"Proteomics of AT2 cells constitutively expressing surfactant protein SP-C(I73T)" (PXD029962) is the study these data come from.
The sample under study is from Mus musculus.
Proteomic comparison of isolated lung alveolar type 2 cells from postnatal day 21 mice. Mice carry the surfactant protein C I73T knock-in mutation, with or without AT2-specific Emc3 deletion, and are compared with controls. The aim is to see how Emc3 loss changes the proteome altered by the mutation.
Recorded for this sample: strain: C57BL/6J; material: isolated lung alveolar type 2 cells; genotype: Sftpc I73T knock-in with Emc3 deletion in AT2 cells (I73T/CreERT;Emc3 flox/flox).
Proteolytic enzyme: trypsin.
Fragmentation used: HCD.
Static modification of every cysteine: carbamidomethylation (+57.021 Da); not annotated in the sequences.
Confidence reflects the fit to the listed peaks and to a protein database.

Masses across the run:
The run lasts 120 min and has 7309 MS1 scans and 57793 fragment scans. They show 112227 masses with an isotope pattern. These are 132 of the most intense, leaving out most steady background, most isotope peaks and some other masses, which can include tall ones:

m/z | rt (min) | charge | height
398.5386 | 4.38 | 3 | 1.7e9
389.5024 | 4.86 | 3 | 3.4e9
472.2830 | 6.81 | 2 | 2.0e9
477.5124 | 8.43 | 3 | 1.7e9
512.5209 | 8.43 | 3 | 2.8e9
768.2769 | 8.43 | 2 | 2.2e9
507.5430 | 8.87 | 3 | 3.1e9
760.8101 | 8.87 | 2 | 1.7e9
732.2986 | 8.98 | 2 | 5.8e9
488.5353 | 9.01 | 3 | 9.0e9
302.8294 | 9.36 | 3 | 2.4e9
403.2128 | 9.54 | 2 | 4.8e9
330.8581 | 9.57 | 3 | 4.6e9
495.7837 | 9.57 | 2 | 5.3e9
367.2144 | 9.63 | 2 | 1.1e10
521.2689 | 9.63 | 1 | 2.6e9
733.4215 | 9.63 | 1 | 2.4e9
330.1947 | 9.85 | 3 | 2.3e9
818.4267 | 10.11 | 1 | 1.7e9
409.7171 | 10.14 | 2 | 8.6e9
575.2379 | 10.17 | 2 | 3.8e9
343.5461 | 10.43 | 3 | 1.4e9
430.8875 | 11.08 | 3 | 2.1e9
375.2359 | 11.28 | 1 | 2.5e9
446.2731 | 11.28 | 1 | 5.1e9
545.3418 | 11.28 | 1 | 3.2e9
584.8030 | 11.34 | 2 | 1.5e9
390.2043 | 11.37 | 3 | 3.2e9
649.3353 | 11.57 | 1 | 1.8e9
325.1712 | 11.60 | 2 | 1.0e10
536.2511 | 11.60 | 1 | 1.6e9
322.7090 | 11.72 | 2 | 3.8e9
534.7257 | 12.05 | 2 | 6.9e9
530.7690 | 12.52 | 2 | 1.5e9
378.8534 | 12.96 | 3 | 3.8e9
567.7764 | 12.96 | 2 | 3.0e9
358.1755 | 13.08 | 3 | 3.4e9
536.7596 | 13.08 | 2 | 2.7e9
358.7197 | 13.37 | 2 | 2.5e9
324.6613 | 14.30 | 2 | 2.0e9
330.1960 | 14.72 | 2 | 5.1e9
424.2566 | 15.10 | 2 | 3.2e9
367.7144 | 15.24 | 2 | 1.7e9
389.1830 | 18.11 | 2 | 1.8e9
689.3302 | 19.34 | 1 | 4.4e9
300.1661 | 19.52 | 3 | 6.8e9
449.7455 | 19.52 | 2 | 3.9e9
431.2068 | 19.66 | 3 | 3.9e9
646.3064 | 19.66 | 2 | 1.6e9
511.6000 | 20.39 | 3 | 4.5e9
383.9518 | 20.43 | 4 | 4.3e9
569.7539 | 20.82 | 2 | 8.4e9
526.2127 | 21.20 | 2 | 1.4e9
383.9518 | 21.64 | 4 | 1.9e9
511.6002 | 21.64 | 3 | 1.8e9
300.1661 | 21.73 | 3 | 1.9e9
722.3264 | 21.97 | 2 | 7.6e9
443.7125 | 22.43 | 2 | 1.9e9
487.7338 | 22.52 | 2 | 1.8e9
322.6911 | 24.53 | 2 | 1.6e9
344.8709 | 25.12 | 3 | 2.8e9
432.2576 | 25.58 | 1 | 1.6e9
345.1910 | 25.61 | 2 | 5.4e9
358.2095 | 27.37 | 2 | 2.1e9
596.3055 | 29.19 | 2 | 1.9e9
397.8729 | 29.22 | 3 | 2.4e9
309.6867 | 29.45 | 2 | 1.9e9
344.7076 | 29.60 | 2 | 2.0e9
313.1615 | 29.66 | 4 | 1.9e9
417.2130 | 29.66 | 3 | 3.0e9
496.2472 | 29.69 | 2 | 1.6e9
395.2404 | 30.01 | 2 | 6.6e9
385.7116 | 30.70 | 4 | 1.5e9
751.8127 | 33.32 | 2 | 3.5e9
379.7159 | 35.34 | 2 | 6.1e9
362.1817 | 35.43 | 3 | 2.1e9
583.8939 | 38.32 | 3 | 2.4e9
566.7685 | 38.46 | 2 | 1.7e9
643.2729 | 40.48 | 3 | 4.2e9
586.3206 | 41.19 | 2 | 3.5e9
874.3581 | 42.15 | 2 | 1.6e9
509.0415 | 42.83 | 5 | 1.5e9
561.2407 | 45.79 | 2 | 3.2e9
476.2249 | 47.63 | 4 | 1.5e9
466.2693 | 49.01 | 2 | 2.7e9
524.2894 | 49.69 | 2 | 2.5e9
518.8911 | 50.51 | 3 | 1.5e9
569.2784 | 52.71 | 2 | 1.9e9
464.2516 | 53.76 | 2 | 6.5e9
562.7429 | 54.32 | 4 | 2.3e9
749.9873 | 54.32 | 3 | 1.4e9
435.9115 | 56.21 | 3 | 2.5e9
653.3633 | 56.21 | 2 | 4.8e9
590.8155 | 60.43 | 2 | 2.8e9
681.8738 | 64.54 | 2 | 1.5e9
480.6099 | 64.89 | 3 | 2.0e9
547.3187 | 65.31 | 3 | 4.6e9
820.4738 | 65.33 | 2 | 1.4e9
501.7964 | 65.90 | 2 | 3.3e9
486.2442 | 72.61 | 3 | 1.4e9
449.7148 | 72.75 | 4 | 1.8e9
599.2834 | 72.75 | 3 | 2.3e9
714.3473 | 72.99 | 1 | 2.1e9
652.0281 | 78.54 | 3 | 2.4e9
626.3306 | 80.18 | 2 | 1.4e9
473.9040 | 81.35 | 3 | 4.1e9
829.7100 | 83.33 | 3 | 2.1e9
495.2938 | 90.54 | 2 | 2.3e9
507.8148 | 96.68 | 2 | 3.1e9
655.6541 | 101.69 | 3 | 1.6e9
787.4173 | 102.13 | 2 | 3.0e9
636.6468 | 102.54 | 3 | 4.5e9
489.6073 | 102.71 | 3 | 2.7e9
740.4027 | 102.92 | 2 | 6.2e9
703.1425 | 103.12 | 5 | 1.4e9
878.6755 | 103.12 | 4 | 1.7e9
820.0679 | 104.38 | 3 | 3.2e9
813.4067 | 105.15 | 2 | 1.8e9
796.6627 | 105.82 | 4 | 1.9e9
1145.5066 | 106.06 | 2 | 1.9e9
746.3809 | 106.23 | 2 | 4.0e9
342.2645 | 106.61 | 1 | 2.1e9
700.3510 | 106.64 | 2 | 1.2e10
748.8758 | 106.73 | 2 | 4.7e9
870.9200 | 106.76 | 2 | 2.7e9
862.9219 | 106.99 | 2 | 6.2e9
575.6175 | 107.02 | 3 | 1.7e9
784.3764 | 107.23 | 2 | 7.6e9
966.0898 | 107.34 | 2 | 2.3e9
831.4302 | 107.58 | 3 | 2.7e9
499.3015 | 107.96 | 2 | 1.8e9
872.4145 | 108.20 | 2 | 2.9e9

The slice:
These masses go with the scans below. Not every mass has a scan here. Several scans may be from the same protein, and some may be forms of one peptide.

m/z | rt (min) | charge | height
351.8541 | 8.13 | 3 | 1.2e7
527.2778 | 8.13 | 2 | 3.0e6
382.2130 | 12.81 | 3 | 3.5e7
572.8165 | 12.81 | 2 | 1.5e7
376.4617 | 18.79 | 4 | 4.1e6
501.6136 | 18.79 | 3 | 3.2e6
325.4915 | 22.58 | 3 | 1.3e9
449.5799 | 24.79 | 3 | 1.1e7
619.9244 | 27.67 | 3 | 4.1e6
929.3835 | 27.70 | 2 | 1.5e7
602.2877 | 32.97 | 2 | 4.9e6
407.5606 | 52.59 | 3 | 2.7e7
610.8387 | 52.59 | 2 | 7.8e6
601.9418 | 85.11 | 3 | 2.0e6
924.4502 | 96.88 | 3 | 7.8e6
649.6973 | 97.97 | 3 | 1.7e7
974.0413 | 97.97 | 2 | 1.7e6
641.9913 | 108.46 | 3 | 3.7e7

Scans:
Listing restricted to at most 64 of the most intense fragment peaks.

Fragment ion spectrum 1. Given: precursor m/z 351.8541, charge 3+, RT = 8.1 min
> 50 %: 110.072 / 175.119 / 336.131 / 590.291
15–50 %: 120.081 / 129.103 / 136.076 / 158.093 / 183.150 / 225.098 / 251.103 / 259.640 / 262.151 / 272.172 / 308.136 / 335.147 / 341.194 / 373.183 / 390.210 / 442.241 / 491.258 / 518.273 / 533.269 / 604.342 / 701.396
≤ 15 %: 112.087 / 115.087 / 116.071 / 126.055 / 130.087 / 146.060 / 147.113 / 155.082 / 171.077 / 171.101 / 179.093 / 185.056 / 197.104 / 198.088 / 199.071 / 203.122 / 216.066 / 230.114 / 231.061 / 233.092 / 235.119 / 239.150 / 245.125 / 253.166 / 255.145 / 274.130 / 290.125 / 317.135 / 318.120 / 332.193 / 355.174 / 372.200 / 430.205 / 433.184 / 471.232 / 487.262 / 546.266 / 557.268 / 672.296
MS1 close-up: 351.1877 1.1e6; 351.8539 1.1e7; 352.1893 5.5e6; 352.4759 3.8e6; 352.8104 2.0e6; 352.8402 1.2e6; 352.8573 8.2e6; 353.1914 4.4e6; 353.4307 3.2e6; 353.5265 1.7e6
Suggested sequence: QSHPLTQSR
P(correct): 99%
Competing matches: nothing close
Annotated peaks:
- imm(H), 110.07
- imm(R-NH3), 112.09
- y1-NH3+, 158.09
- y1+, 175.12
- SH-CO internal, 197.10
- b2-H2O+, 198.09
- b2-NH3+, 199.07
- SH internal, 225.10
- TQ internal, 230.11
- HP internal, 235.12
- y2-NH3+, 245.13
- y2+, 262.15
- b3-H2O+, 335.15
- b3-NH3+, 336.13
- y3-H2O+, 372.20
- y3-NH3+, 373.18
- y3+, 390.21
- b4-NH3+, 433.18
- y4+, 491.26
- b5-NH3+, 546.27
- y5+, 604.34
- y6+, 701.40

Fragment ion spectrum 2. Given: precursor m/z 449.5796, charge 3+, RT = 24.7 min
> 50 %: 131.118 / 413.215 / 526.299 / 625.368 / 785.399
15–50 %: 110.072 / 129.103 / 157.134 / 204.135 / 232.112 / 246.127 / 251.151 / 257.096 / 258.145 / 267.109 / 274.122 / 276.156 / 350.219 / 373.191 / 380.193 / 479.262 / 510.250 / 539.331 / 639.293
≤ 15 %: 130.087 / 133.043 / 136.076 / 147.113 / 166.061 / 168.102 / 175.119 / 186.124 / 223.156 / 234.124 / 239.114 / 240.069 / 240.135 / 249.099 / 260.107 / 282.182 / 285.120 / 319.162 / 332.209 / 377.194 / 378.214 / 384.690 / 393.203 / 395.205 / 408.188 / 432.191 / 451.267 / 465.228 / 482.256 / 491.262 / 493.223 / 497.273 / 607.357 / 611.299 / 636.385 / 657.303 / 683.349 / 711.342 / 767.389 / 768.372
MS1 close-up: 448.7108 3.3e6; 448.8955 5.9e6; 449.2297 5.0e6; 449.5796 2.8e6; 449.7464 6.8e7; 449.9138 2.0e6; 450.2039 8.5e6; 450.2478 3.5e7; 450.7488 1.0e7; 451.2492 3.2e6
Suggested sequence: ERQPAEPPGPLR
P(correct): 90%
Competing matches: nothing close
Annotated peaks:
- y1+, 175.12
- y5+, 539.33
- y6+, 636.39
- a6+, 683.35
- b6+, 711.34

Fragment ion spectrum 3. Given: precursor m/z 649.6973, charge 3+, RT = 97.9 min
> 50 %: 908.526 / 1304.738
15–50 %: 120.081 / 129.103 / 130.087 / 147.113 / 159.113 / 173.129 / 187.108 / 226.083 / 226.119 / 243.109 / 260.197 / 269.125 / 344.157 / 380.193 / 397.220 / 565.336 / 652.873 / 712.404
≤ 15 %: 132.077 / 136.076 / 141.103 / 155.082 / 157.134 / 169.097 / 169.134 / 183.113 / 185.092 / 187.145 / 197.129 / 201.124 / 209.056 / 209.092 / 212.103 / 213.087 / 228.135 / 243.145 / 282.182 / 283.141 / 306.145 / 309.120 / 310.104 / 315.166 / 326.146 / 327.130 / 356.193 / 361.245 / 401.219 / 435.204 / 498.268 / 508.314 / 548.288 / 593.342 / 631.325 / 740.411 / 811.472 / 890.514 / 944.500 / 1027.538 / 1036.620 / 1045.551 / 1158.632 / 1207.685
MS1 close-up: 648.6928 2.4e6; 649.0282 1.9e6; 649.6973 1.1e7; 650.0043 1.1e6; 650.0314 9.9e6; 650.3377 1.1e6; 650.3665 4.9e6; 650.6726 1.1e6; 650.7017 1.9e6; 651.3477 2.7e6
Suggested sequence: VSINQTPGNKPVFGFTIK
P(correct): 99%
Competing matches: nothing close
Annotated peaks:
- imm(F), 120.08
- y1-H2O+, 129.10
- y1-NH3+, 130.09
- y1+, 147.11
- PG internal, 155.08
- a2+, 159.11
- b2-H2O+, 169.10
- PV-CO internal, 169.13
- SI-CO internal, 173.13
- SI-H2O internal, 183.11
- b2+, 187.11
- PV internal, 197.13
- SI internal, 201.12
- IN internal, 228.14
- NQ internal, 243.11
- NK internal, 243.15
- y2+, 260.20
- PGN internal, 269.13
- b3-H2O+, 282.18
- GFT internal, 306.15
- SIN internal, 315.17
- NQT-H2O internal, 326.15
- NQT internal, 344.16
- INQ internal, 356.19
- y3+, 361.25
- PGNK internal, 397.22
- PVFG internal, 401.22
- y4+, 508.31
- PVFGF internal, 548.29
- y5+, 565.34
- PGNKPV internal, 593.34
- y12++, 652.87
- y6+, 712.40
- y7+, 811.47
- y8-H2O+, 890.51
- y8+, 908.53
- y9+, 1036.62
- y11+, 1207.69
- y12+, 1304.74

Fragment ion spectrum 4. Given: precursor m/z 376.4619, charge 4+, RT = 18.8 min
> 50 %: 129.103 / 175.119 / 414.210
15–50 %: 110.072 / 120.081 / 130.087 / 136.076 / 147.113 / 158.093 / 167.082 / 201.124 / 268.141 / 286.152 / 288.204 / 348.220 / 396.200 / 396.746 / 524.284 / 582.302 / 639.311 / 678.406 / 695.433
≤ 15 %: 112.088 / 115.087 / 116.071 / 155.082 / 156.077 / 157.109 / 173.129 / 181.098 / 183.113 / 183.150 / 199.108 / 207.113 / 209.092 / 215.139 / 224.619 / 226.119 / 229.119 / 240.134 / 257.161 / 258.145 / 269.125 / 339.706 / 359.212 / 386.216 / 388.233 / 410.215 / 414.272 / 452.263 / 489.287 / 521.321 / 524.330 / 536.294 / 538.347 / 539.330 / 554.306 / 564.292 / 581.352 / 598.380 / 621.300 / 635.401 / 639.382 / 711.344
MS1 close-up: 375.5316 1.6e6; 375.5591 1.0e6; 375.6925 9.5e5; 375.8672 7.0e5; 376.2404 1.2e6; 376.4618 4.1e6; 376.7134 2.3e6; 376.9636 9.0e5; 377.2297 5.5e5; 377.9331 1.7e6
Relative to scan 2, this peptide measures about 156.10 Da heavier. Shared peaks include scan 2's b6+ and y1+. Shifted by that mass: scan 2's y5+ to 695.43 (y6+ here).
Suggested sequence: ERQPAEPPGPLRR
P(correct): 99%
Competing matches: nothing close
Annotated peaks:
- imm(R-NH3), 112.09
- PG internal, 155.08
- y1-H2O+, 157.11
- y1-NH3+, 158.09
- y1+, 175.12
- QP internal, 226.12
- b2-H2O+, 268.14
- b2-NH3+, 269.13
- b2+, 286.15
- y6-NH3++, 339.71
- y6++, 348.22
- a3+, 386.22
- y7-NH3++, 388.23
- b3-H2O+, 396.20
- y7++, 396.75
- b3+, 414.21
- y8-H2O++, 452.26
- PGPLR internal, 521.32
- y4-NH3+, 524.33
- a5+, 554.31
- b5-H2O+, 564.29
- y5-NH3+, 581.35
- b5+, 582.30
- y5+, 598.38
- y6-NH3+, 678.41
- y6+, 695.43
- b6+, 711.34

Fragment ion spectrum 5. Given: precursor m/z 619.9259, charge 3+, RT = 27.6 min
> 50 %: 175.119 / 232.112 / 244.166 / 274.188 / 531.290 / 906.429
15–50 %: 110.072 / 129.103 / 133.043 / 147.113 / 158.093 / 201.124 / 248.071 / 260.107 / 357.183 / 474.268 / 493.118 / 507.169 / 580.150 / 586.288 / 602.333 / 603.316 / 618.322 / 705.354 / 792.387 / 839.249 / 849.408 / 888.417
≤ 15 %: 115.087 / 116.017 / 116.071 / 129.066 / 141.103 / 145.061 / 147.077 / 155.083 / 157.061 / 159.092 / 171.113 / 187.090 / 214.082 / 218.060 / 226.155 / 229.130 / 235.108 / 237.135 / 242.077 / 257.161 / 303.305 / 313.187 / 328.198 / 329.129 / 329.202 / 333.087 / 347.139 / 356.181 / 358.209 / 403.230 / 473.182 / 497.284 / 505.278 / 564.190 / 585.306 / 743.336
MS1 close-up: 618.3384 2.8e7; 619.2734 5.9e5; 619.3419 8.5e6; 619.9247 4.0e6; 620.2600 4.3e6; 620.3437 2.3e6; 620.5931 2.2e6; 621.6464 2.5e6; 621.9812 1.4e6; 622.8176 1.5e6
Suggested sequence: CVSCGCDLGGSSSGAEVR
P(correct): 99%
Competing matches: nothing close
Annotated peaks:
- GA internal, 129.07
- a1+, 133.04
- GS internal, 145.06
- y1-NH3+, 158.09
- LG internal, 171.11
- y1+, 175.12
- CG internal, 218.06
- a2+, 232.11
- SC internal, 248.07
- y2-NH3+, 257.16
- b2+, 260.11
- y2+, 274.19
- b3-H2O+, 329.13
- GCD internal, 333.09
- b3+, 347.14
- y3+, 403.23
- y4+, 474.27
- CGCD internal, 493.12
- b4+, 507.17
- y5+, 531.29
- b5+, 564.19
- y6+, 618.32
- y7+, 705.35
- y8+, 792.39
- b7+, 839.25
- y9+, 849.41
- y10-H2O+, 888.42
- y10+, 906.43

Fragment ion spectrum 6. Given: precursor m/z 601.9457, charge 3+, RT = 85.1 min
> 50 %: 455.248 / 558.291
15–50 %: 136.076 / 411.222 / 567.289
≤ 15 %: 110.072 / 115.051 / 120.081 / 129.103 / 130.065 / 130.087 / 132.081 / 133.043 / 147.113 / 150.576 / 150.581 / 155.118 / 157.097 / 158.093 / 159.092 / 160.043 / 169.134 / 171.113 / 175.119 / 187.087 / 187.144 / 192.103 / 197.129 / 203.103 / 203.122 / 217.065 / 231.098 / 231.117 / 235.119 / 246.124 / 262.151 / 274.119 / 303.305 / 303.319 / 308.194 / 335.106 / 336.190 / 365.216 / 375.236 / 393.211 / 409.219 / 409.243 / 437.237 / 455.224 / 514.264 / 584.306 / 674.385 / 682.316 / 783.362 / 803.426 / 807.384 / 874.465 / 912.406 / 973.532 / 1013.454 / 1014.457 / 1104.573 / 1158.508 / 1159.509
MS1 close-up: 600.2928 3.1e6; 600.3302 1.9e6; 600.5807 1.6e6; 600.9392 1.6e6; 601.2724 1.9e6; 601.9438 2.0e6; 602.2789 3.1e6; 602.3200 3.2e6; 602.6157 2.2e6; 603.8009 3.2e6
Suggested sequence: SWASPVYTETDGTFSR
P(correct): 99%
Competing matches: nothing close
Annotated peaks:
- imm(F), 120.08
- imm(Y), 136.08
- y1-NH3+, 158.09
- imm(W), 159.09
- y1+, 175.12
- a2+, 246.12
- y2+, 262.15
- b2+, 274.12
- y3+, 409.22
- y5+, 567.29
- y6+, 682.32
- y7+, 783.36
- y8+, 912.41
- y9+, 1013.45
- y10-H2O+, 1158.51
- y10-H2O+ iso1, 1159.51

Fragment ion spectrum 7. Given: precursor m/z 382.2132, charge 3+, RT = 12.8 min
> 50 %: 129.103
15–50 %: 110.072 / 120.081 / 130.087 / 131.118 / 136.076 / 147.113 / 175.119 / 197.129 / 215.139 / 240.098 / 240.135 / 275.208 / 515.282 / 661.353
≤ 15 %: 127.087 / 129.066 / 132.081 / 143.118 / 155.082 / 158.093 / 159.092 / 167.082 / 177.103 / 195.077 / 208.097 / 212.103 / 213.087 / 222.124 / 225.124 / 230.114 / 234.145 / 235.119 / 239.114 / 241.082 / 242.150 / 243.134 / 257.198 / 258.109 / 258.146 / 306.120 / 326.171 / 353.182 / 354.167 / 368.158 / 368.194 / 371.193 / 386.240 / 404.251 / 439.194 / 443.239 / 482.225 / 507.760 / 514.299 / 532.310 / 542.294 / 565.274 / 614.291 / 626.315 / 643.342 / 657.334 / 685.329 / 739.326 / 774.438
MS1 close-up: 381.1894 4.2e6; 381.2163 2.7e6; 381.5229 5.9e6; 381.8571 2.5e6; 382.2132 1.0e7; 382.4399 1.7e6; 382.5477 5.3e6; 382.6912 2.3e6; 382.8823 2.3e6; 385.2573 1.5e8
Suggested sequence: LQELEQEKK
P(correct): 99%
Competing matches: nothing close
Annotated peaks:
- y1-H2O+, 129.10
- y1-NH3+, 130.09
- y1+, 147.11
- b2-NH3+, 225.12
- b2+, 242.15
- y2-H2O+, 257.20
- y4-NH3++, 258.15
- y2+, 275.21
- b3-H2O+, 353.18
- b3-NH3+, 354.17
- b3+, 371.19
- y3-H2O+, 386.24
- y3+, 404.25
- y7-H2O++, 443.24
- y8-NH3++, 507.76
- y4-H2O+, 514.30
- y4-NH3+, 515.28
- y4+, 532.31
- y5-H2O+, 643.34
- y5+, 661.35
- y6+, 774.44

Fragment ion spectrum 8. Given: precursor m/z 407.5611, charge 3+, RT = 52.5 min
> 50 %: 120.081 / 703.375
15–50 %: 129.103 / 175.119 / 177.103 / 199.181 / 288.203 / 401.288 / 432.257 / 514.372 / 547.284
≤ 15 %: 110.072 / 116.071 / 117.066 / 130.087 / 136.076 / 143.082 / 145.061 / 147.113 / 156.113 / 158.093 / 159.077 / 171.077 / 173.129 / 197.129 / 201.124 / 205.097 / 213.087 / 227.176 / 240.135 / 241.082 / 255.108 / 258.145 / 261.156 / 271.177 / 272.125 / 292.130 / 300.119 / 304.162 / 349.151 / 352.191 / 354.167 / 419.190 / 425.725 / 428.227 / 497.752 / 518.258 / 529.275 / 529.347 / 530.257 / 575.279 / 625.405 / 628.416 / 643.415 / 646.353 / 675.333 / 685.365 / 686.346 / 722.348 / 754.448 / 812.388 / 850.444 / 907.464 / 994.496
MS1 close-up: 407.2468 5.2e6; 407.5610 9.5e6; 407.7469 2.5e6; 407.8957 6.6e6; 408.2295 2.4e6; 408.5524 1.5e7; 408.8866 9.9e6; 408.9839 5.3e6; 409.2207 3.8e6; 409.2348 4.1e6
Suggested sequence: LLSGFGVDREK
P(correct): 99%
Competing matches: nothing close
Annotated peaks:
- SG-CO internal, 117.07
- imm(F), 120.08
- y1-H2O+, 129.10
- y1-NH3+, 130.09
- SG internal, 145.06
- y1+, 147.11
- LS-CO internal, 173.13
- GF-CO internal, 177.10
- a2+, 199.18
- LS internal, 201.12
- GF internal, 205.10
- b2+, 227.18
- y2-H2O+, 258.15
- GVD internal, 272.13
- SGF internal, 292.13
- SGFG internal, 349.15
- y6++, 352.19
- y7++, 425.73
- GVDR internal, 428.23
- y3+, 432.26
- y9++, 497.75
- y4-H2O+, 529.28
- y4-NH3+, 530.26
- y4+, 547.28
- y5+, 646.35
- y6-H2O+, 685.37
- y6-NH3+, 686.35
- y6+, 703.38
- y7+, 850.44
- y8+, 907.46
- y9+, 994.50

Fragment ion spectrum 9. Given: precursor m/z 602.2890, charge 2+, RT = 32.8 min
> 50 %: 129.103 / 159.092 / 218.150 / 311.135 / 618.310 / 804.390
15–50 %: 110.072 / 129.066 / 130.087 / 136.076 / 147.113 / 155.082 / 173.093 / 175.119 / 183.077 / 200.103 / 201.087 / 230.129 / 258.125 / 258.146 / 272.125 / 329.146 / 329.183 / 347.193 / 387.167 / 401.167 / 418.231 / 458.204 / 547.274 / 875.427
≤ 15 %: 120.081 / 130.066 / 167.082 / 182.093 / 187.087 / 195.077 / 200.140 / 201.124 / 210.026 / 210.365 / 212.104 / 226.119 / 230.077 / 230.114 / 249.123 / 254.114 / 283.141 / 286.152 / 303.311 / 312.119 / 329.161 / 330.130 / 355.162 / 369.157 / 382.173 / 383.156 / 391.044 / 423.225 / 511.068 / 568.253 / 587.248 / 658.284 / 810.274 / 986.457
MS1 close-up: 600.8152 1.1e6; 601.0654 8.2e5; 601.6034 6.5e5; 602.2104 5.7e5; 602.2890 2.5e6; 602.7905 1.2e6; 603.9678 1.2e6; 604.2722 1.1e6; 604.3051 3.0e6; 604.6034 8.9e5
Suggested sequence: EAQAWAEAEAK
P(correct): 99%
Competing matches: nothing close
Annotated peaks:
- y1-H2O+, 129.10
- y1-NH3+, 130.09
- y1+, 147.11
- imm(W), 159.09
- a2+, 173.09
- b2-H2O+, 183.08
- AQ internal, 200.10
- y2-H2O+, 200.14
- b2+, 201.09
- y2-NH3+, 201.12
- y2+, 218.15
- AW-CO internal, 230.13
- AEA-H2O internal, 254.11
- AW internal, 258.13
- AEA internal, 272.13
- b3-H2O+, 311.14
- b3-NH3+, 312.12
- b3+, 329.15
- AWA internal, 329.16
- y3-H2O+, 329.18
- EAE internal, 330.13
- y3+, 347.19
- WAE-H2O internal, 369.16
- b4-H2O+, 382.17
- b4-NH3+, 383.16
- WAE internal, 387.17
- AEAE internal, 401.17
- y4+, 418.23
- AWAE internal, 458.20
- y5+, 547.27
- b5-H2O+, 568.25
- y6+, 618.31
- y7+, 804.39
- y8+, 875.43
- y9-NH3+, 986.46

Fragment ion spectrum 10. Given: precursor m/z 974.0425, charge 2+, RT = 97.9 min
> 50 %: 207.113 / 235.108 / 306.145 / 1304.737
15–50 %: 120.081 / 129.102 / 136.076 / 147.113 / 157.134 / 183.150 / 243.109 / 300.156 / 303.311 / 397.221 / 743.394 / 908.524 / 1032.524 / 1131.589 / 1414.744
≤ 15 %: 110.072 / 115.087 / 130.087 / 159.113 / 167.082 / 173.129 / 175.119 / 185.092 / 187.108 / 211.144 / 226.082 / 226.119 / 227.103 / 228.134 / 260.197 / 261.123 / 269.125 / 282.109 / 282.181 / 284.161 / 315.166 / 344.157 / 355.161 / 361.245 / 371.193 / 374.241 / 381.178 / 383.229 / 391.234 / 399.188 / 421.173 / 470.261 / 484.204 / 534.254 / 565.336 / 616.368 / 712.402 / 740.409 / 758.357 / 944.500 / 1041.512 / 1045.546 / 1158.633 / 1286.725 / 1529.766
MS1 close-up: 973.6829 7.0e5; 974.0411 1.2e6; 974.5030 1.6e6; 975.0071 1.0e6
Same neutral mass as scan 3, in a different charge state and at about the same time. The peaks in common include that scan's b2+, y1+, y2+, y3+, y5+, y6+, y8+ and y12+.
Suggested sequence: VSINQTPGNKPVFGFTIK
P(correct): 90%
Competing matches: nothing close
Annotated peaks:
- imm(F), 120.08
- y1-H2O+, 129.10
- y1-NH3+, 130.09
- y1+, 147.11
- a2+, 159.11
- b2+, 187.11
- y2+, 260.20
- PGN internal, 269.13
- b3-H2O+, 282.18
- GFT internal, 306.15
- SIN internal, 315.17
- NQT internal, 344.16
- y3+, 361.25
- PGNK internal, 397.22
- y5+, 565.34
- y6+, 712.40
- y8+, 908.52
- y12-H2O+, 1286.73
- y12+, 1304.74

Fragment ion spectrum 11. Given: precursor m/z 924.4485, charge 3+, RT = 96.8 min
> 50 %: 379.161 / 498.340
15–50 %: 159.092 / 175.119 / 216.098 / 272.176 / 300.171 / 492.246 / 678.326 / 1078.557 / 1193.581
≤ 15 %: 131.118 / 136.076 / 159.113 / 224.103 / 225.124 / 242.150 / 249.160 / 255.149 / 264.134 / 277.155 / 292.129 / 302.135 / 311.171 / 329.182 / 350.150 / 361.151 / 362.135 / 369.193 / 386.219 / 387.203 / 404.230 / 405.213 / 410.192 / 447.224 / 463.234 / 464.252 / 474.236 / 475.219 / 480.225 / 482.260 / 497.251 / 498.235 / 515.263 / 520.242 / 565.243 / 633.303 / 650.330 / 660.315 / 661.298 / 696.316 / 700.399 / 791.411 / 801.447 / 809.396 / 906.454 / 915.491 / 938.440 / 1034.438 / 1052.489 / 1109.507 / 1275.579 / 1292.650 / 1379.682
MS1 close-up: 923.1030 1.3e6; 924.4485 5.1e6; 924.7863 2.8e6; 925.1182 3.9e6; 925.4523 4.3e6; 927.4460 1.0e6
Suggested sequence: IQGMEHLENGPSVSVDYNTSDPLIR
P(correct): 99%
Competing matches: nothing close
Annotated peaks:
- imm(Y), 136.08
- y1+, 175.12
- b2-NH3+, 225.12
- b2+, 242.15
- SVD internal, 302.14
- YNT-H2O internal, 361.15
- YNT internal, 379.16
- y4+, 498.34
- b6+, 696.32
- y6+, 700.40
- y7+, 801.45
- b7+, 809.40
- y8+, 915.49
- b8+, 938.44
- b9+, 1052.49
- y9+, 1078.56
- b10+, 1109.51
- y10+, 1193.58
- b12-H2O+, 1275.58
- y11+, 1292.65
- y12+, 1379.68

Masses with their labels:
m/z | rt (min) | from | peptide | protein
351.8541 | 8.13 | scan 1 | QSHPLTQSR | Tns1
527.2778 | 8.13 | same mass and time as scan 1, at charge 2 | QSHPLTQSR | Tns1
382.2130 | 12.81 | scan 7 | LQELEQEKK | Lmo7
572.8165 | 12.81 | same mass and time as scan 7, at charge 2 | LQELEQEKK | Lmo7
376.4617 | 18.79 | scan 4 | ERQPAEPPGPLRR | Tns1
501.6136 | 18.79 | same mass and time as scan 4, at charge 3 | ERQPAEPPGPLRR | Tns1
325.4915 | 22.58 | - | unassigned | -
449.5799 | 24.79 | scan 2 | ERQPAEPPGPLR | Tns1
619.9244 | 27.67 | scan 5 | CVSCGCDLGGSSSGAEVR | Lmo7
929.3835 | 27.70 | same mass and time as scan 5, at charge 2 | CVSCGCDLGGSSSGAEVR | Lmo7
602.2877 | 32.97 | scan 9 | EAQAWAEAEAK | Lmo7
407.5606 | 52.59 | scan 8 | LLSGFGVDREK | Tns1
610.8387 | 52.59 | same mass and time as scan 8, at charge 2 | LLSGFGVDREK | Tns1
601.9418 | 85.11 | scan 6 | SWASPVYTETDGTFSR | a variant or close relative of Lmo7
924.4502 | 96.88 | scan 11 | IQGMEHLENGPSVSVDYNTSDPLIR | Tns1
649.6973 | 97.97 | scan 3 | VSINQTPGNKPVFGFTIK | Lmo7
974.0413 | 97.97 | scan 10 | VSINQTPGNKPVFGFTIK | Lmo7
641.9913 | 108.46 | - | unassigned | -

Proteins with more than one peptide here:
- Scans 1, 2, 4, 8 and 11: 5 peptides of Tensin-1 (Tns1, E9Q0S6). These scans cover residues 482-506, 614-624, 921-929 and 1038-1050 of its 1888 residues.
- Scans 3, 5, 6, 7, 9 and 10: 5 peptides of LIM domain only 7 (Lmo7, F6VG99) or of its close relatives.